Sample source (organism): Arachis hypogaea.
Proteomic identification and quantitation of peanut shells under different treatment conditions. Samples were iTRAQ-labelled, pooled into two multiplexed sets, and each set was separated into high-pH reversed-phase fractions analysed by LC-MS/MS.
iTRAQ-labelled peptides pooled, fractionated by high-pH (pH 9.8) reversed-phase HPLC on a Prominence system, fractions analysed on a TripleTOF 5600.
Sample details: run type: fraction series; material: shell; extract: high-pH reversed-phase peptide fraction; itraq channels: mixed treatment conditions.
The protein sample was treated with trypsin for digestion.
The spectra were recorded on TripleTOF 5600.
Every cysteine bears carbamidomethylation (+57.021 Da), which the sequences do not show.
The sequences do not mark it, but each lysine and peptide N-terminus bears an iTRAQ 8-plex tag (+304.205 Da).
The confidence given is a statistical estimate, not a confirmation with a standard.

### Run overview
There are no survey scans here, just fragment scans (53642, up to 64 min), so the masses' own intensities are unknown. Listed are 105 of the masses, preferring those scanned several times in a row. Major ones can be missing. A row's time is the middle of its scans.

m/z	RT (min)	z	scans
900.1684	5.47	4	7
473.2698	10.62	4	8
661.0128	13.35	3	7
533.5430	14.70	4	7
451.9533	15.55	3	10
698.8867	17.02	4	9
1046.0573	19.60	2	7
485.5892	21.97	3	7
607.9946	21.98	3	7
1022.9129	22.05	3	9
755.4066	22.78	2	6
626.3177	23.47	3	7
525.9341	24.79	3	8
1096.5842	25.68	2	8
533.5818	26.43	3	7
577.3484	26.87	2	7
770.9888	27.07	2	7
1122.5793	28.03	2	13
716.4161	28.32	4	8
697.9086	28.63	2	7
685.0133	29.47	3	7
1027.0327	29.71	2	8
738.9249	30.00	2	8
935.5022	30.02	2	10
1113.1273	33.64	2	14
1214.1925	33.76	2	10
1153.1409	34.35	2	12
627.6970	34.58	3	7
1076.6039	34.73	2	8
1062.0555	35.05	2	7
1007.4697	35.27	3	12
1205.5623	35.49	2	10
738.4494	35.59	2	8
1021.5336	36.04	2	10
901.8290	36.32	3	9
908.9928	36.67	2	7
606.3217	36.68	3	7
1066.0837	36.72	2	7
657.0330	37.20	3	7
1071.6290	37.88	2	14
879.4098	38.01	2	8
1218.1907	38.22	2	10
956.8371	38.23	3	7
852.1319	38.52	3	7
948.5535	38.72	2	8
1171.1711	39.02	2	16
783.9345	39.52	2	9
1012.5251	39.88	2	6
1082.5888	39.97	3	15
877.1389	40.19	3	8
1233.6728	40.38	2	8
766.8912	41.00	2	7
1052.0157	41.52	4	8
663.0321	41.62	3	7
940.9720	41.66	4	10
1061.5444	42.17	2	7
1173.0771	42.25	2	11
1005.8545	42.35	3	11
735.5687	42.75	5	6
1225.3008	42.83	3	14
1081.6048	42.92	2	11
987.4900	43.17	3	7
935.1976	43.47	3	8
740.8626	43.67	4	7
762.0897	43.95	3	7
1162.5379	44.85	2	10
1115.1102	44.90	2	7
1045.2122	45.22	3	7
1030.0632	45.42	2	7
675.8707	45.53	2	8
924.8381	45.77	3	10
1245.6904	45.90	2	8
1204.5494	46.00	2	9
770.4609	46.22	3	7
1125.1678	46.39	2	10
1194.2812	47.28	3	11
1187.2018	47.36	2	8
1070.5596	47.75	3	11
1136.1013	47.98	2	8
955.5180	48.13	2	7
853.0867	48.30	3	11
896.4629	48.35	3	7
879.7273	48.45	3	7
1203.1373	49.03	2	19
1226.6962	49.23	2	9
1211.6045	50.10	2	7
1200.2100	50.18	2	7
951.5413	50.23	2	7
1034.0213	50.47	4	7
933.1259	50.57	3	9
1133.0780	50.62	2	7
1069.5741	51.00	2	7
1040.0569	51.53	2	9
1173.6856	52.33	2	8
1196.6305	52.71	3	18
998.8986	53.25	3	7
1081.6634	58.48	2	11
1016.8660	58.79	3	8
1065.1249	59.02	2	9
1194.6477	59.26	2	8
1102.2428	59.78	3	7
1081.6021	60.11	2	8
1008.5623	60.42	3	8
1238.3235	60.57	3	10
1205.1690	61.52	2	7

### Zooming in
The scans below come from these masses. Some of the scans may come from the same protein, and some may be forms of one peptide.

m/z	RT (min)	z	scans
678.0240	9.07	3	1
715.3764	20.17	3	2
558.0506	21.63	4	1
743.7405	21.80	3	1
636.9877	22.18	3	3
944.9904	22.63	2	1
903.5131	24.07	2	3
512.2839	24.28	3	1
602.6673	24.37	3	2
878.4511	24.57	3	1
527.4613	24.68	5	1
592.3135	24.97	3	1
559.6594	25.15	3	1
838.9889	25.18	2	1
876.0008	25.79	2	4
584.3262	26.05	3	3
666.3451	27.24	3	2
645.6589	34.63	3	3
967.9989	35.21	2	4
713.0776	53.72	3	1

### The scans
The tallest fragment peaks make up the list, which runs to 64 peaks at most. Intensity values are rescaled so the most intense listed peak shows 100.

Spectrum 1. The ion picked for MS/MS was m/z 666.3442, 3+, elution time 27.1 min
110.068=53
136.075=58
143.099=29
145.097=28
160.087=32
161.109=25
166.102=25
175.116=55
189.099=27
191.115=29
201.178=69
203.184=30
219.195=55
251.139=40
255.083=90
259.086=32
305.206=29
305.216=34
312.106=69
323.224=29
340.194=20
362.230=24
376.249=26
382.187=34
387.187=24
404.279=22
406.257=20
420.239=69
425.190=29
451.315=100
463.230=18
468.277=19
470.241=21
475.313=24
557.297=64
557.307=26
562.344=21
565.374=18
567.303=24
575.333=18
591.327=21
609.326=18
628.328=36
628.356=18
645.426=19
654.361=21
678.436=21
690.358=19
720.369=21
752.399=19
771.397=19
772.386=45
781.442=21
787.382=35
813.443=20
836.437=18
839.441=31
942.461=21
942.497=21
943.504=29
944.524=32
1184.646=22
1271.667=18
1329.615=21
ID: AVSYGGLMGDSFGK, probability 90%
From: Amino acid transporter transmembrane domain-containing protein (Ahy_A10g046792, A0A445B0I7)
Peak assignments:
m/z 451.315: y1
m/z 376.249: b1
m/z 475.313: b2
m/z 562.344: b3
m/z 839.441: b6
m/z 136.075: Imm-Y

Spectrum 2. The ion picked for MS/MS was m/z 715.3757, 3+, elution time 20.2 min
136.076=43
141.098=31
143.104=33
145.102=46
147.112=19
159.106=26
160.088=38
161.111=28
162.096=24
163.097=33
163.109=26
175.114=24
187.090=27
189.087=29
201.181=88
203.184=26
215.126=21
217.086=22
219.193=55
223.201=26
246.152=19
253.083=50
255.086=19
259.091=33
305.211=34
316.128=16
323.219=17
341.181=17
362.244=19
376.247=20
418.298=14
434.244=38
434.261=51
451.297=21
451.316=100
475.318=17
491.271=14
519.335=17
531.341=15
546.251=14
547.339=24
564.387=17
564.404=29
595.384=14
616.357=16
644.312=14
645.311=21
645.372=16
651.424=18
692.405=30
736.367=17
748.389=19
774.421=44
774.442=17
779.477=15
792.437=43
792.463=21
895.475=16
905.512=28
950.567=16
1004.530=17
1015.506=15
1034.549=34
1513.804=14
ID: ELSGTLESEDSQLK, probability 99%
From: DUF4057 domain-containing protein (Ahy_A07g033531, A0A445C9H3)
Peak assignments:
m/z 451.316: y1
m/z 564.404: y2
m/z 779.477: y4
m/z 434.261: b1
m/z 547.339: b2
m/z 792.437: b5
m/z 905.512: b6
m/z 1034.549: b7
m/z 616.357: b3-H2O
m/z 774.421: b5-H2O
m/z 519.335: a2
m/z 305.211: cleaved tag

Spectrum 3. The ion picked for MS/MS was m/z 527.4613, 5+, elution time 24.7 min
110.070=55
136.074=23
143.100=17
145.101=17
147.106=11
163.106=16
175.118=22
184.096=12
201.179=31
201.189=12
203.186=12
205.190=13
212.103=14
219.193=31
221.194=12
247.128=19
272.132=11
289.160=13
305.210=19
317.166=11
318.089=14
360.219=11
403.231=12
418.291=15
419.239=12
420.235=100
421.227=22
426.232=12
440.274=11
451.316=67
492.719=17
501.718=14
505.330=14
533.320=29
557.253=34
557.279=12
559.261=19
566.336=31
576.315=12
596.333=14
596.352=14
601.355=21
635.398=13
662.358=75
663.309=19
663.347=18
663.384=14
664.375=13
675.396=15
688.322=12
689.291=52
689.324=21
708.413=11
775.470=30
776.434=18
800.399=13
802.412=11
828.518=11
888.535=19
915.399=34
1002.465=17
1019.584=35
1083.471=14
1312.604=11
ID: GDGEHDSVPNLSDDVLLDK, probability 90%
From: Uncharacterized protein (Ahy_Scaffold1g106726, A0A444WRN4)
Peak assignments:
m/z 451.316: y1
m/z 566.336: y2
m/z 663.309: b4
m/z 800.399: b5
m/z 915.399: b6
m/z 501.718: b7^2+
m/z 1312.604: b10
m/z 775.470: y4-NH3
m/z 596.333: y8-NH3^2+
m/z 492.719: b7-H2O^2+
m/z 1083.471: b8-H2O
m/z 110.070: Imm-H
m/z 305.210: cleaved tag

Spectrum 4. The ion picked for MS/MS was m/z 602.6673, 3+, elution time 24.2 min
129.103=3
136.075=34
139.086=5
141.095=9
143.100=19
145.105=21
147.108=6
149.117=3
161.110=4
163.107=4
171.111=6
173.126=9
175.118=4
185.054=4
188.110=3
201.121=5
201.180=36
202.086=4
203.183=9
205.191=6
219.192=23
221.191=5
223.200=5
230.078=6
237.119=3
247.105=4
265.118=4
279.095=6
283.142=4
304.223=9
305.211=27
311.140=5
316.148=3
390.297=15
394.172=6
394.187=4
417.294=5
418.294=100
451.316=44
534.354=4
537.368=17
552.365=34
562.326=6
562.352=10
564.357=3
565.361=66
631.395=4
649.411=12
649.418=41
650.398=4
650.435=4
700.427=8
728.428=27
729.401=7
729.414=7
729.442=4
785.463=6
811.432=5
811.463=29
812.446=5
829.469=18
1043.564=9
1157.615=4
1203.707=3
ID: IFYTVDNPTK, probability 99%
From: NADH-cytochrome b5 reductase (Ahy_B10g100658, A0A444WXE2)
Peak assignments:
m/z 451.316: y1
m/z 552.365: y2
m/z 649.418: y3
m/z 418.294: b1
m/z 565.361: b2
m/z 728.428: b3
m/z 829.469: b4
m/z 1043.564: b6
m/z 1157.615: b7
m/z 534.354: y2-H2O
m/z 811.463: b4-H2O
m/z 390.297: a1
m/z 537.368: a2
m/z 700.427: a3
m/z 173.126: TV-CO internal
m/z 201.121: TV internal
m/z 230.078: DN internal
m/z 247.105: YT-H2O internal
m/z 265.118: YT internal
m/z 283.142: FY-CO internal
m/z 311.140: FY internal
m/z 316.148: TVD internal
m/z 136.075: Imm-Y
m/z 305.211: cleaved tag

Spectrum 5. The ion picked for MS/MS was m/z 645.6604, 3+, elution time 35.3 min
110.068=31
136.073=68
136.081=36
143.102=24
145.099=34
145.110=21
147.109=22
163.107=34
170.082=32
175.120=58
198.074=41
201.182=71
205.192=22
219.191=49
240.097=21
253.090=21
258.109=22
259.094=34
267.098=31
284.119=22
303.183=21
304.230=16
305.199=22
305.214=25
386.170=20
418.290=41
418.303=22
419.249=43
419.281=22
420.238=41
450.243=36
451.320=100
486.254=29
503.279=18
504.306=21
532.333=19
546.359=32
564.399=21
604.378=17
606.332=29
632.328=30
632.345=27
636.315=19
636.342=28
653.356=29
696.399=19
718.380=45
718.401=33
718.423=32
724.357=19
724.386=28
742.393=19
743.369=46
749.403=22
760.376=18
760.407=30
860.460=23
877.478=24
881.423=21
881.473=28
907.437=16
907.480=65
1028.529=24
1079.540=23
ID: LQGN[Deamidated]YFFQEQLSR, probability 98%
From: Uncharacterized protein (Ahy_Scaffold1g106726, A0A444WRN4)
Peak assignments:
m/z 175.120: y1
m/z 632.345: y5
m/z 760.407: y6
m/z 907.480: y7
m/z 418.303: b1
m/z 546.359: b2
m/z 718.401: b4
m/z 881.473: b5
m/z 1028.529: b6
m/z 742.393: y6-H2O
m/z 743.369: y6-NH3
m/z 305.214: cleaved tag

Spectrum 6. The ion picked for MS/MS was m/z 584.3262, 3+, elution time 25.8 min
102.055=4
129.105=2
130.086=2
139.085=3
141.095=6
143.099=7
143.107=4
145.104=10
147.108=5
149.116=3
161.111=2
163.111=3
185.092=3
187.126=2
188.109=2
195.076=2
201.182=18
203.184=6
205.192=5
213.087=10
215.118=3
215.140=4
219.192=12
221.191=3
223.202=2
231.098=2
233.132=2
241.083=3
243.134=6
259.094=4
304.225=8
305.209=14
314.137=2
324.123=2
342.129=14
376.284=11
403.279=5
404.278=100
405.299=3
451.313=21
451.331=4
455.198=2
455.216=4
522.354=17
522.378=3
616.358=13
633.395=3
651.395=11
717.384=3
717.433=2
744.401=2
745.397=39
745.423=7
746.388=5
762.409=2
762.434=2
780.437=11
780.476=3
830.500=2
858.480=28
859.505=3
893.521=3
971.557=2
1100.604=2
ID: VPDELLEEAK, probability 99%
From: Proteasome subunit alpha type (Ahy_A10g047187, A0A445B1X8)
Peak assignments:
m/z 451.313: y1
m/z 522.354: y2
m/z 651.395: y3
m/z 780.437: y4
m/z 893.521: y5
m/z 404.278: b1
m/z 616.358: b3
m/z 745.397: b4
m/z 858.480: b5
m/z 971.557: b6
m/z 1100.604: b7
m/z 633.395: y3-H2O
m/z 762.434: y4-H2O
m/z 376.284: a1
m/z 185.092: PD-CO internal
m/z 213.087: PD internal
m/z 215.140: EL-CO internal
m/z 243.134: EL internal
m/z 342.129: PDE internal
m/z 102.055: Imm-E
m/z 305.209: cleaved tag

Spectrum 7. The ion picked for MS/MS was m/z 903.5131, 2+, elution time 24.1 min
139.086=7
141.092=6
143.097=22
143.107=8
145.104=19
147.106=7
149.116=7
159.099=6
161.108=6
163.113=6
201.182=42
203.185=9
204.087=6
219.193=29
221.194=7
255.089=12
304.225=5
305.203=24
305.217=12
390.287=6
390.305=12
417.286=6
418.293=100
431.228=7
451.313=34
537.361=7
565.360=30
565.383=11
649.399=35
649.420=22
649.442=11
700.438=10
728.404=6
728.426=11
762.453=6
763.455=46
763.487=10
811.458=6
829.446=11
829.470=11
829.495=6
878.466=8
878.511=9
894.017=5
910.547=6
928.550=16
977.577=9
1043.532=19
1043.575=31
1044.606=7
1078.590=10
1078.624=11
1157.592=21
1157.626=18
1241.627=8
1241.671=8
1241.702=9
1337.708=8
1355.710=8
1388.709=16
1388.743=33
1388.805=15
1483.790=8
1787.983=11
The same neutral mass as scan 4, at another charge and at about the same time. Recurring here: that scan's b1, b2, b3, b4, b6, b7, y1 and y3.
ID: IFYTVDNPTK, probability 99%
From: NADH-cytochrome b5 reductase (Ahy_B10g100658, A0A444WXE2)
Peak assignments:
m/z 451.313: y1
m/z 649.420: y3
m/z 763.455: y4
m/z 1078.590: y7
m/z 1241.671: y8
m/z 1388.743: y9
m/z 418.293: b1
m/z 565.360: b2
m/z 728.426: b3
m/z 829.470: b4
m/z 928.550: b5
m/z 1043.575: b6
m/z 1157.626: b7
m/z 1355.710: b9
m/z 431.228: y5-NH3^2+
m/z 811.458: b4-H2O
m/z 910.547: b5-H2O
m/z 1337.708: b9-H2O
m/z 390.305: a1
m/z 537.361: a2
m/z 700.438: a3

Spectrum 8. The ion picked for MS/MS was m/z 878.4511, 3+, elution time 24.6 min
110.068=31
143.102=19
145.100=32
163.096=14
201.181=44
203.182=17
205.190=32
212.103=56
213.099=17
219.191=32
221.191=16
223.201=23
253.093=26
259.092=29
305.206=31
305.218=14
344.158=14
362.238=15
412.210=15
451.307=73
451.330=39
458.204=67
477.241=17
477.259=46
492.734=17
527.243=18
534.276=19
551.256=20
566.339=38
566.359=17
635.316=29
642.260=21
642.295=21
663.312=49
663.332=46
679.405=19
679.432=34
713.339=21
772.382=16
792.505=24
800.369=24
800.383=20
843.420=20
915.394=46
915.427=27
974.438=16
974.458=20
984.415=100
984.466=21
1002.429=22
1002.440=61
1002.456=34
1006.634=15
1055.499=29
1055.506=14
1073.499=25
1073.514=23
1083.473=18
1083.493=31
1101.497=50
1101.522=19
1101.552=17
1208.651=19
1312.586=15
Same neutral mass as scan 3, at another charge and at about the same time. Recurring here: that scan's b5, b10, y1 and y2.
ID: GDGEHDSVPNLSDDVLLDK, probability 99%
From: Uncharacterized protein (Ahy_Scaffold1g106726, A0A444WRN4)
Peak assignments:
m/z 451.307: y1
m/z 566.339: y2
m/z 679.432: y3
m/z 792.505: y4
m/z 1208.651: y8
m/z 362.238: b1
m/z 477.259: b2
m/z 534.276: b3
m/z 663.332: b4
m/z 800.383: b5
m/z 915.427: b6
m/z 458.204: b6^2+
m/z 1002.440: b7
m/z 1101.522: b8
m/z 551.256: b8^2+
m/z 1312.586: b10
m/z 713.339: b11^2+
m/z 984.415: b7-H2O
m/z 1083.493: b8-H2O
m/z 772.382: a5
m/z 974.438: a7
m/z 1073.514: a8
m/z 527.243: PNLSD internal
m/z 110.068: Imm-H

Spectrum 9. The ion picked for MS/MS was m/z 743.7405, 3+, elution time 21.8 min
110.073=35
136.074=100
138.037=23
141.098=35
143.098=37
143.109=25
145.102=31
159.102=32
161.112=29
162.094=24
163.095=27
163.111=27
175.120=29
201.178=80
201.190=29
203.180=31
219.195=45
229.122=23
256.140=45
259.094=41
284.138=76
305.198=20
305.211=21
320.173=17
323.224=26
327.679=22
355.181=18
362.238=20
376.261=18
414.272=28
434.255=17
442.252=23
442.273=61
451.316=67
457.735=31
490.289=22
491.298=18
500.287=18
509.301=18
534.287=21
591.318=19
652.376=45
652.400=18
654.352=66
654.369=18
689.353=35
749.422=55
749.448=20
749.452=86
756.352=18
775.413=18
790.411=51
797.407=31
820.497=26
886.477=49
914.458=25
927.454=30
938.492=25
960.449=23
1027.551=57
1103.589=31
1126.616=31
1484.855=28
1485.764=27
ID: HPDPYIVPWAPGGSK, probability 99%
From: NADH dehydrogenase [ubiquinone] 1 beta subcomplex subunit 9 (Ahy_B03g068033, A0A445A8E8)
Peak assignments:
m/z 451.316: y1
m/z 652.400: y4
m/z 749.448: y5
m/z 820.497: y6
m/z 442.273: b1
m/z 654.352: b3
m/z 327.679: b3^2+
m/z 914.458: b5
m/z 457.735: b5^2+
m/z 1027.551: b6
m/z 1126.616: b7
m/z 414.272: a1
m/z 886.477: a5
m/z 110.073: Imm-H
m/z 136.074: Imm-Y
m/z 305.211: cleaved tag

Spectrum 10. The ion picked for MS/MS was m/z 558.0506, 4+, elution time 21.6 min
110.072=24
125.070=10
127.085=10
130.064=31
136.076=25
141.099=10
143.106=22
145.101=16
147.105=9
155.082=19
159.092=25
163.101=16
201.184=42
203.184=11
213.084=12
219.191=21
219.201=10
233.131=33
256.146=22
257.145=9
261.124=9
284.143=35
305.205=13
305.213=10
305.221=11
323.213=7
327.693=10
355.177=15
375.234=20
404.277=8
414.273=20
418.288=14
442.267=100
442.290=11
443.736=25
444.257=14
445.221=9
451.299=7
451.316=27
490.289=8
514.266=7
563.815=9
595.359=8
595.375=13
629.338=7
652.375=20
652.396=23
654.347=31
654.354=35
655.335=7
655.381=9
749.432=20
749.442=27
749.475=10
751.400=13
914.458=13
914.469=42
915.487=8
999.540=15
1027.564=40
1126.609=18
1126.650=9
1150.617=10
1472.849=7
Same neutral mass as scan 9, at another charge and at about the same time. Recurring here: scan 9's b1, b3, b5, b6, b7, y1, y4 and y5.
ID: HPDPYIVPWAPGGSK, probability 99%
From: NADH dehydrogenase [ubiquinone] 1 beta subcomplex subunit 9 (Ahy_B03g068033, A0A445A8E8)
Peak assignments:
m/z 451.316: y1
m/z 595.375: y3
m/z 652.396: y4
m/z 749.442: y5
m/z 442.267: b1
m/z 654.354: b3
m/z 751.400: b4
m/z 914.469: b5
m/z 1027.564: b6
m/z 1126.609: b7
m/z 563.815: b7^2+
m/z 414.273: a1
m/z 355.177: PWA internal
m/z 110.072: Imm-H
m/z 136.076: Imm-Y
m/z 159.092: Imm-W
m/z 305.213: cleaved tag

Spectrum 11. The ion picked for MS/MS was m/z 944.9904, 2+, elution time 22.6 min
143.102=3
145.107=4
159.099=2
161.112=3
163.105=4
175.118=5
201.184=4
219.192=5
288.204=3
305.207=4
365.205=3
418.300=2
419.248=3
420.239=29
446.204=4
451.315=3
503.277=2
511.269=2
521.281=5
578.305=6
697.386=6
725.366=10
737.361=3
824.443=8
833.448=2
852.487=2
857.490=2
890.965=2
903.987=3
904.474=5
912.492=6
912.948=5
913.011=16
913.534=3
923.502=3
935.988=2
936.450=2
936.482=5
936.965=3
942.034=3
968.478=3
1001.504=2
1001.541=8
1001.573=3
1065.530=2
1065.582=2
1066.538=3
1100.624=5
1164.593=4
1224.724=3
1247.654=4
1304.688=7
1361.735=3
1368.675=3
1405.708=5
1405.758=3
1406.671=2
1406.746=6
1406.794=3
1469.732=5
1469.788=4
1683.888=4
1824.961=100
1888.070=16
ID: DTGFVGSALTSNM[Oxidation]IR, probability 99%
From: Methanethiol oxidase (Ahy_B04g069106, A0A444ZBQ0)
Peak assignments:
m/z 175.118: y1
m/z 288.204: y2
m/z 737.361: y6
m/z 1065.530: y10
m/z 1164.593: y11
m/z 1368.675: y13
m/z 1469.732: y14
m/z 420.239: b1
m/z 521.281: b2
m/z 578.305: b3
m/z 725.366: b4
m/z 824.443: b5
m/z 968.478: b7
m/z 1304.688: y13-CH4SO
m/z 503.277: b2-H2O
m/z 935.988: p-H2O^2+
m/z 936.482: p-NH3^2+

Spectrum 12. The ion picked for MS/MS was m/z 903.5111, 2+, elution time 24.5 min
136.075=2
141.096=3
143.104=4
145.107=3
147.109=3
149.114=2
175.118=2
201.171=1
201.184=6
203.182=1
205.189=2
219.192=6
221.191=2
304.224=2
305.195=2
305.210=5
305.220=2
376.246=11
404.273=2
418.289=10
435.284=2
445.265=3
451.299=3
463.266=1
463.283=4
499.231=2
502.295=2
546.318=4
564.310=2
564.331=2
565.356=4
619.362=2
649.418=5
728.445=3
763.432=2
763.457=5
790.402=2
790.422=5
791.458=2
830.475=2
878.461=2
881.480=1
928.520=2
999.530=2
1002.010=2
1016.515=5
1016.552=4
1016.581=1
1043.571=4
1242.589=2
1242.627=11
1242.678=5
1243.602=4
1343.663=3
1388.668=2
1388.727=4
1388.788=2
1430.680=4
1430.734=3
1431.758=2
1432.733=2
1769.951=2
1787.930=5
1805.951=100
Same precursor as scan 7 and at about the same time. Recurring here: scan 7's b1, b2, b6, y3, y4 and y9.
ID: IFYTVDNPTK, probability 90%
From: NADH-cytochrome b5 reductase (Ahy_B10g100658, A0A444WXE2)
Peak assignments:
m/z 649.418: y3
m/z 763.457: y4
m/z 1388.727: y9
m/z 418.289: b1
m/z 565.356: b2
m/z 1043.571: b6
m/z 136.075: Imm-Y
m/z 305.210: cleaved tag

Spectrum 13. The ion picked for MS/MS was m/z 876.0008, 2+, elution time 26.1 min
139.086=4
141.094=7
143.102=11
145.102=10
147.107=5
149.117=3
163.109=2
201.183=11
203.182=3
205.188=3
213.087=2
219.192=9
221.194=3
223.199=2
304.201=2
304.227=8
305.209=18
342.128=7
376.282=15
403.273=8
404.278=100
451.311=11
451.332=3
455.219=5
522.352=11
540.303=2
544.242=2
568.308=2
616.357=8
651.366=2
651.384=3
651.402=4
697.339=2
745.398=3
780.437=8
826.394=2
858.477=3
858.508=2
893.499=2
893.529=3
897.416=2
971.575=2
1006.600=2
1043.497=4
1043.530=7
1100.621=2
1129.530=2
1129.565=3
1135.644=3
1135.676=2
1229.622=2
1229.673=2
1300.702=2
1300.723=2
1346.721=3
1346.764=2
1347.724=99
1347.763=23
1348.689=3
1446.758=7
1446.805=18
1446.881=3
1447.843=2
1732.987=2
The same neutral mass as scan 6, in a different charge state and at about the same time. Shared peaks include that scan's b5, b6, b7, y1, y2, y3, y4 and y5.
ID: VPDELLEEAK, probability 99%
From: Proteasome subunit alpha type (Ahy_A10g047187, A0A445B1X8)
Peak assignments:
m/z 451.311: y1
m/z 522.352: y2
m/z 651.402: y3
m/z 780.437: y4
m/z 893.529: y5
m/z 1006.600: y6
m/z 1135.644: y7
m/z 1347.724: y9
m/z 404.278: b1
m/z 616.357: b3
m/z 745.398: b4
m/z 858.477: b5
m/z 971.575: b6
m/z 1100.621: b7
m/z 1229.673: b8
m/z 1300.702: b9
m/z 376.282: a1
m/z 213.087: PD internal
m/z 342.128: PDE internal
m/z 697.339: PDELLE internal
m/z 305.209: cleaved tag

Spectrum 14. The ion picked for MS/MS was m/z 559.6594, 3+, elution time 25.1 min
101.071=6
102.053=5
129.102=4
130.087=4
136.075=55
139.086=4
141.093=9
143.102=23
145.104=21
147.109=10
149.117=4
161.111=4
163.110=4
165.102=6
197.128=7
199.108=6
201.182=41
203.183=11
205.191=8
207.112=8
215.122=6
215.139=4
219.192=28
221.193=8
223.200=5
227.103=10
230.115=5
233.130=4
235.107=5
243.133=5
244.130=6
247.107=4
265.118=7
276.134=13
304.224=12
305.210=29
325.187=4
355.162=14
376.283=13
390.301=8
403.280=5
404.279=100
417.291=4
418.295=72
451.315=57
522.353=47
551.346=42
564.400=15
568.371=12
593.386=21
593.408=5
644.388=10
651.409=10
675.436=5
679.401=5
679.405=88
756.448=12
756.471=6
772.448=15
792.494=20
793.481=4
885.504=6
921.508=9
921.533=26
ID: VFQIEYAAK, probability 99%
From: Proteasome subunit alpha type (Ahy_A10g047187, A0A445B1X8)
Peak assignments:
m/z 451.315: y1
m/z 522.353: y2
m/z 593.386: y3
m/z 756.448: y4
m/z 885.504: y5
m/z 404.279: b1
m/z 551.346: b2
m/z 679.405: b3
m/z 792.494: b4
m/z 921.533: b5
m/z 376.283: a1
m/z 651.409: a3
m/z 207.112: YA-CO internal
m/z 215.139: IE-CO internal
m/z 235.107: YA internal
m/z 243.133: IE internal
m/z 276.134: FQ internal
m/z 101.071: Imm-Q
m/z 102.053: Imm-E
m/z 136.075: Imm-Y
m/z 305.210: cleaved tag

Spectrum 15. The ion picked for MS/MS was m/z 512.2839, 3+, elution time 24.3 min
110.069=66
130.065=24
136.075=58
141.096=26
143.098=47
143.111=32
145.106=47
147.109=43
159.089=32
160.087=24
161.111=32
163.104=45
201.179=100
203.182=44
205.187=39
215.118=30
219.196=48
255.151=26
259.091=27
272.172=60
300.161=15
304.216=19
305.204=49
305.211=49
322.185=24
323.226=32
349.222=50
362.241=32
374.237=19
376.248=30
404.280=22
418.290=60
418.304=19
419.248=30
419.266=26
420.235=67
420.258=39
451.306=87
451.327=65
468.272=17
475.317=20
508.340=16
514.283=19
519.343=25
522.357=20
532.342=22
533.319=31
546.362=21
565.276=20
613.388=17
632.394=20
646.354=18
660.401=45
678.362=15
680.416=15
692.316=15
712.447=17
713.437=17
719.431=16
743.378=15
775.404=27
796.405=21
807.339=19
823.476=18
ID: GLGNNPLQDFR, probability 70%
From: Fe2OG dioxygenase domain-containing protein (Ahy_B08g092093, A0A444Y364), if the peptide is right
Peak assignments:
m/z 322.185: y2
m/z 565.276: y4
m/z 678.362: y5
m/z 775.404: y6
m/z 362.241: b1
m/z 475.317: b2
m/z 532.342: b3

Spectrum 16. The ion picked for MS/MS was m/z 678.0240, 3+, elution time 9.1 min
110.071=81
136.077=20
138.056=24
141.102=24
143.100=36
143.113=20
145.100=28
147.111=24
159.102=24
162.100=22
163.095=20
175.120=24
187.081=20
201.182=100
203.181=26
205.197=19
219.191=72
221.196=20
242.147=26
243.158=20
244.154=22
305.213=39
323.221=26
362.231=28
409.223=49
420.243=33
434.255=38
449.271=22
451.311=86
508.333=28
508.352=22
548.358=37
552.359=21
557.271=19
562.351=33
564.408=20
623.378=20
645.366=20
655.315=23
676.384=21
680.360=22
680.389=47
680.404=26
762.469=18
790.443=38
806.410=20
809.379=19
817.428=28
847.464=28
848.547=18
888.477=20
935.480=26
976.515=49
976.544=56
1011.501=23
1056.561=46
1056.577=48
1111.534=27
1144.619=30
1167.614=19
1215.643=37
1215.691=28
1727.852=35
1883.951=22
ID: GSIDIGEPAAHGDGK, probability 99%
From: DUF4057 domain-containing protein (Ahy_A07g033531, A0A445C9H3)
Peak assignments:
m/z 451.311: y1
m/z 508.333: y2
m/z 623.378: y3
m/z 680.389: y4
m/z 817.428: y5
m/z 409.223: y5^2+
m/z 888.477: y6
m/z 1056.577: y8
m/z 362.231: b1
m/z 449.271: b2
m/z 562.351: b3
m/z 790.443: b5
m/z 847.464: b6
m/z 976.515: b7
m/z 1144.619: b9
m/z 1215.643: b10
m/z 1167.614: y9-H2O
m/z 110.071: Imm-H

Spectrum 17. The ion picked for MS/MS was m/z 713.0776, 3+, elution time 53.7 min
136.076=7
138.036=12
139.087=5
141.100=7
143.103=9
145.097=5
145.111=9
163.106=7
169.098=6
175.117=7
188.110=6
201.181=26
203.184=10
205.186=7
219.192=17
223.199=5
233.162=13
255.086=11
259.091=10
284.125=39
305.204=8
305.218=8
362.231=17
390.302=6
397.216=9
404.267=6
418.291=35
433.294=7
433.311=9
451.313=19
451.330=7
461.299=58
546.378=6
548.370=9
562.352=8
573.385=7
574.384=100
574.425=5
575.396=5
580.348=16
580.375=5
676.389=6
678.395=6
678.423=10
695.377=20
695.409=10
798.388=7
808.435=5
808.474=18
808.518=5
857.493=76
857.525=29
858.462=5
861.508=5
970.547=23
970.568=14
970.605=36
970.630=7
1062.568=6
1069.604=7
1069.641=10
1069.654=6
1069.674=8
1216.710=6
ID: LPYLASSGPGFALLEAAR, probability 50%; GVPHHLLGTQNVQK selected as M+1, probability 15%
From: Haloalkane dehalogenase (Ahy_B09g094671, A0A444XC47), if the peptide is right
Peak assignments (best match):
m/z 175.117: y1
m/z 418.291: b1
m/z 678.423: b3
m/z 390.302: a1
m/z 136.076: Imm-Y

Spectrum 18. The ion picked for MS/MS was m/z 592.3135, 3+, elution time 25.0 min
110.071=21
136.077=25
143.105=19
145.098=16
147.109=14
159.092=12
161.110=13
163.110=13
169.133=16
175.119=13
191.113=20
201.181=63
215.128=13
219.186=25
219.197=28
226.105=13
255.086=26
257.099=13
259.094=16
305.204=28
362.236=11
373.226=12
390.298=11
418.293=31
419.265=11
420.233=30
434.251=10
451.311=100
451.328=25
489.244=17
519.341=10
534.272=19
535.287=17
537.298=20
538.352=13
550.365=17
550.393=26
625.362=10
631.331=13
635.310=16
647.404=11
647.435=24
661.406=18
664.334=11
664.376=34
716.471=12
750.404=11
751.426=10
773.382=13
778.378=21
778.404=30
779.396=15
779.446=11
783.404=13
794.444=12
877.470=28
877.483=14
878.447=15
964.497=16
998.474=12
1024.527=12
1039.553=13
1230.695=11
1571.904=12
ID: IMDLPQFQGEHR, probability 65%
From: Mannosyl-oligosaccharide glucosidase (Ahy_B03g061827, A0A444ZS71), if the peptide is right
Peak assignments:
m/z 175.119: y1
m/z 773.382: y6
m/z 998.474: y8
m/z 418.293: b1
m/z 664.376: b3
m/z 390.298: a1
m/z 110.071: Imm-H

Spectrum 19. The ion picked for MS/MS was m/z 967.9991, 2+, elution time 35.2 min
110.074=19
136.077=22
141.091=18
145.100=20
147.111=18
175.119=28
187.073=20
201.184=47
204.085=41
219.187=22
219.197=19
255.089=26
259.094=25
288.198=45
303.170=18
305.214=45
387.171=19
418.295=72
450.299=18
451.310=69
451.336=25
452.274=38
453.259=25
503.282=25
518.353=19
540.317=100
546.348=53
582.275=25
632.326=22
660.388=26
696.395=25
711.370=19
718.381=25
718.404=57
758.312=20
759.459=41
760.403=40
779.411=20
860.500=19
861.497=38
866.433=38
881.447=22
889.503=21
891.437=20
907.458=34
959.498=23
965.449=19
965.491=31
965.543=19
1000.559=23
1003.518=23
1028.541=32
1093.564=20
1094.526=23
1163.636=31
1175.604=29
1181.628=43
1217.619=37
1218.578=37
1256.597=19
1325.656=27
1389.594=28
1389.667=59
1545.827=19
Same neutral mass as scan 5, in a different charge state and at about the same time. The peaks in common include scan 5's b1, b2, b4, b6, y1 and y6.
ID: LQGN[Deamidated]YFFQEQLSR, probability 95%
From: Uncharacterized protein (Ahy_Scaffold1g106726, A0A444WRN4)
Peak assignments:
m/z 175.119: y1
m/z 632.326: y5
m/z 760.403: y6
m/z 907.458: y7
m/z 1389.667: y11
m/z 418.295: b1
m/z 546.348: b2
m/z 718.404: b4
m/z 1028.541: b6
m/z 1175.604: b7
m/z 518.353: a2
m/z 959.498: p-NH3^2+
m/z 136.077: Imm-Y
m/z 305.214: cleaved tag

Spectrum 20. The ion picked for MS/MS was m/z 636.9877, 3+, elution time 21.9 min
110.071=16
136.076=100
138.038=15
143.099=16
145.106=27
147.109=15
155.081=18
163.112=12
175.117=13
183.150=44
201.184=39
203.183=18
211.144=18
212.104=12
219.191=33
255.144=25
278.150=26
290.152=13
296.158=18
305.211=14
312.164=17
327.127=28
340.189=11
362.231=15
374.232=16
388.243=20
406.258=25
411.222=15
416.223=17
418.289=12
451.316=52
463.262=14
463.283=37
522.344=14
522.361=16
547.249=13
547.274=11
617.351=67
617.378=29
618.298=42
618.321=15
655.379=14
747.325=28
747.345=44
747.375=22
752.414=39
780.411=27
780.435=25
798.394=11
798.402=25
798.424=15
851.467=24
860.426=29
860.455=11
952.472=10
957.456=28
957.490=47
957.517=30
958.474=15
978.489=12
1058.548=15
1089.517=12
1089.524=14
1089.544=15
ID: TGPGYATPLEAMSGPR, probability 99%
From: Methanethiol oxidase (Ahy_B04g069106, A0A444ZBQ0)
Peak assignments:
m/z 175.117: y1
m/z 416.223: y4
m/z 547.274: y5
m/z 618.298: y6
m/z 747.345: y7
m/z 860.426: y8
m/z 957.490: y9
m/z 1058.548: y10
m/z 406.258: b1
m/z 463.283: b2
m/z 617.351: b4
m/z 780.411: b5
m/z 851.467: b6
m/z 255.144: y2-NH3
m/z 312.164: y3-NH3
m/z 212.104: GPG internal
m/z 411.222: PLEA internal
m/z 136.076: Imm-Y
m/z 305.211: cleaved tag

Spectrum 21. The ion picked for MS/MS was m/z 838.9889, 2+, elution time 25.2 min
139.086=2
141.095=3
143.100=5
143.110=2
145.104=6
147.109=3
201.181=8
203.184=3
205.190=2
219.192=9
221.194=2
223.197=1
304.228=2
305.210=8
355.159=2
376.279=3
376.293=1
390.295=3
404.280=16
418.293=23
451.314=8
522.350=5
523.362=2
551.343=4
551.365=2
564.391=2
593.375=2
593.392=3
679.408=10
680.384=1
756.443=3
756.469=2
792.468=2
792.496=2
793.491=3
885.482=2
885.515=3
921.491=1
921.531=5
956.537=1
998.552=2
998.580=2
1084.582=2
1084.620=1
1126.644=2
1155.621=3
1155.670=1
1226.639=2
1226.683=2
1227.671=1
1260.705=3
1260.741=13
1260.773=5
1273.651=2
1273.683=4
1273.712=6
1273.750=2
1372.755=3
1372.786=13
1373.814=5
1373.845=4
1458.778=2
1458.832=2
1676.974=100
Same neutral mass as scan 14, in a different charge state and at about the same time. Shared peaks include that scan's b2, b3, b4, b5, y1, y2, y3 and y4.
ID: VFQIEYAAK, probability 99%
From: Proteasome subunit alpha type (Ahy_A10g047187, A0A445B1X8)
Peak assignments:
m/z 451.314: y1
m/z 522.350: y2
m/z 593.392: y3
m/z 756.443: y4
m/z 885.482: y5
m/z 998.580: y6
m/z 1126.644: y7
m/z 1273.712: y8
m/z 404.280: b1
m/z 551.343: b2
m/z 679.408: b3
m/z 792.496: b4
m/z 921.531: b5
m/z 1084.582: b6
m/z 1155.621: b7
m/z 1226.683: b8
m/z 376.293: a1
m/z 523.362: a2
m/z 1676.974: p
m/z 305.210: cleaved tag

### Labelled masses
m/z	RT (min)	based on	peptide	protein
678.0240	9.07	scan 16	GSIDIGEPAAHGDGK	DUF4057 domain-containing protein (A0A445C9H3)
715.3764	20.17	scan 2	ELSGTLESEDSQLK	DUF4057 domain-containing protein (A0A445C9H3)
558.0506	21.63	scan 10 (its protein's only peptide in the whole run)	HPDPYIVPWAPGGSK	NADH dehydrogenase [ubiquinone] 1 beta subcomplex subunit 9 (A0A445A8E8) (rests on one peptide)
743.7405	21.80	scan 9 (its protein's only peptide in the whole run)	HPDPYIVPWAPGGSK	NADH dehydrogenase [ubiquinone] 1 beta subcomplex subunit 9 (A0A445A8E8) (rests on one peptide)
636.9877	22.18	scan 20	TGPGYATPLEAMSGPR	Methanethiol oxidase (A0A444ZBQ0)
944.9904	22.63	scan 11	DTGFVGSALTSNM[Oxidation]IR	Methanethiol oxidase (A0A444ZBQ0)
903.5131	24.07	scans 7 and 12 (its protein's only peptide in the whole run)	IFYTVDNPTK	NADH-cytochrome b5 reductase (A0A444WXE2) (rests on one peptide)
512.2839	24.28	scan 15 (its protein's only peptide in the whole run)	GLGNNPLQDFR (uncertain)	Fe2OG dioxygenase domain-containing protein (A0A444Y364), if the peptide is right (rests on one peptide)
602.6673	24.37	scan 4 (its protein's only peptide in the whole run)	IFYTVDNPTK	NADH-cytochrome b5 reductase (A0A444WXE2) (rests on one peptide)
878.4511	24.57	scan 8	GDGEHDSVPNLSDDVLLDK	Uncharacterized protein (A0A444WRN4)
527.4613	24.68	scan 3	GDGEHDSVPNLSDDVLLDK	Uncharacterized protein (A0A444WRN4)
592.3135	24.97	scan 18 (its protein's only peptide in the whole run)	IMDLPQFQGEHR (uncertain)	Mannosyl-oligosaccharide glucosidase (A0A444ZS71), if the peptide is right (rests on one peptide)
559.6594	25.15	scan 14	VFQIEYAAK	Proteasome subunit alpha type (A0A445B1X8)
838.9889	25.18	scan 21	VFQIEYAAK	Proteasome subunit alpha type (A0A445B1X8)
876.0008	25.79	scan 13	VPDELLEEAK	Proteasome subunit alpha type (A0A445B1X8)
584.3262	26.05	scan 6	VPDELLEEAK	Proteasome subunit alpha type (A0A445B1X8)
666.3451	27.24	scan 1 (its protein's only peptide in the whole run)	AVSYGGLMGDSFGK	Amino acid transporter transmembrane domain-containing protein (A0A445B0I7) (rests on one peptide)
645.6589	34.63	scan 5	LQGN[Deamidated]YFFQEQLSR	Uncharacterized protein (A0A444WRN4)
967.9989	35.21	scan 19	LQGN[Deamidated]YFFQEQLSR	Uncharacterized protein (A0A444WRN4)
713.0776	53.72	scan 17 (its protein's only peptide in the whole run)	LPYLASSGPGFALLEAAR (uncertain)	Haloalkane dehalogenase (A0A444XC47), if the peptide is right (rests on one peptide)

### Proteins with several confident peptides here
- Scans 2 and 16: 2 peptides of DUF4057 domain-containing protein (Ahy_A07g033531, A0A445C9H3). These scans cover residues 141-154 and 191-205 of its 285 residues.
- Scans 3, 5, 8 and 19: 2 peptides of Uncharacterized protein (Ahy_Scaffold1g106726, A0A444WRN4). These scans cover residues 29-41 and 238-256 of its 261 residues.
- Scans 6, 13, 14 and 21: 2 peptides of Proteasome subunit alpha type (Ahy_A10g047187, A0A445B1X8). These scans cover residues 21-29 and 265-274 of its 287 residues.
- Scans 11 and 20: 2 peptides of Methanethiol oxidase (Ahy_B04g069106, A0A444ZBQ0). These scans cover residues 14-29 and 288-302 of its 498 residues.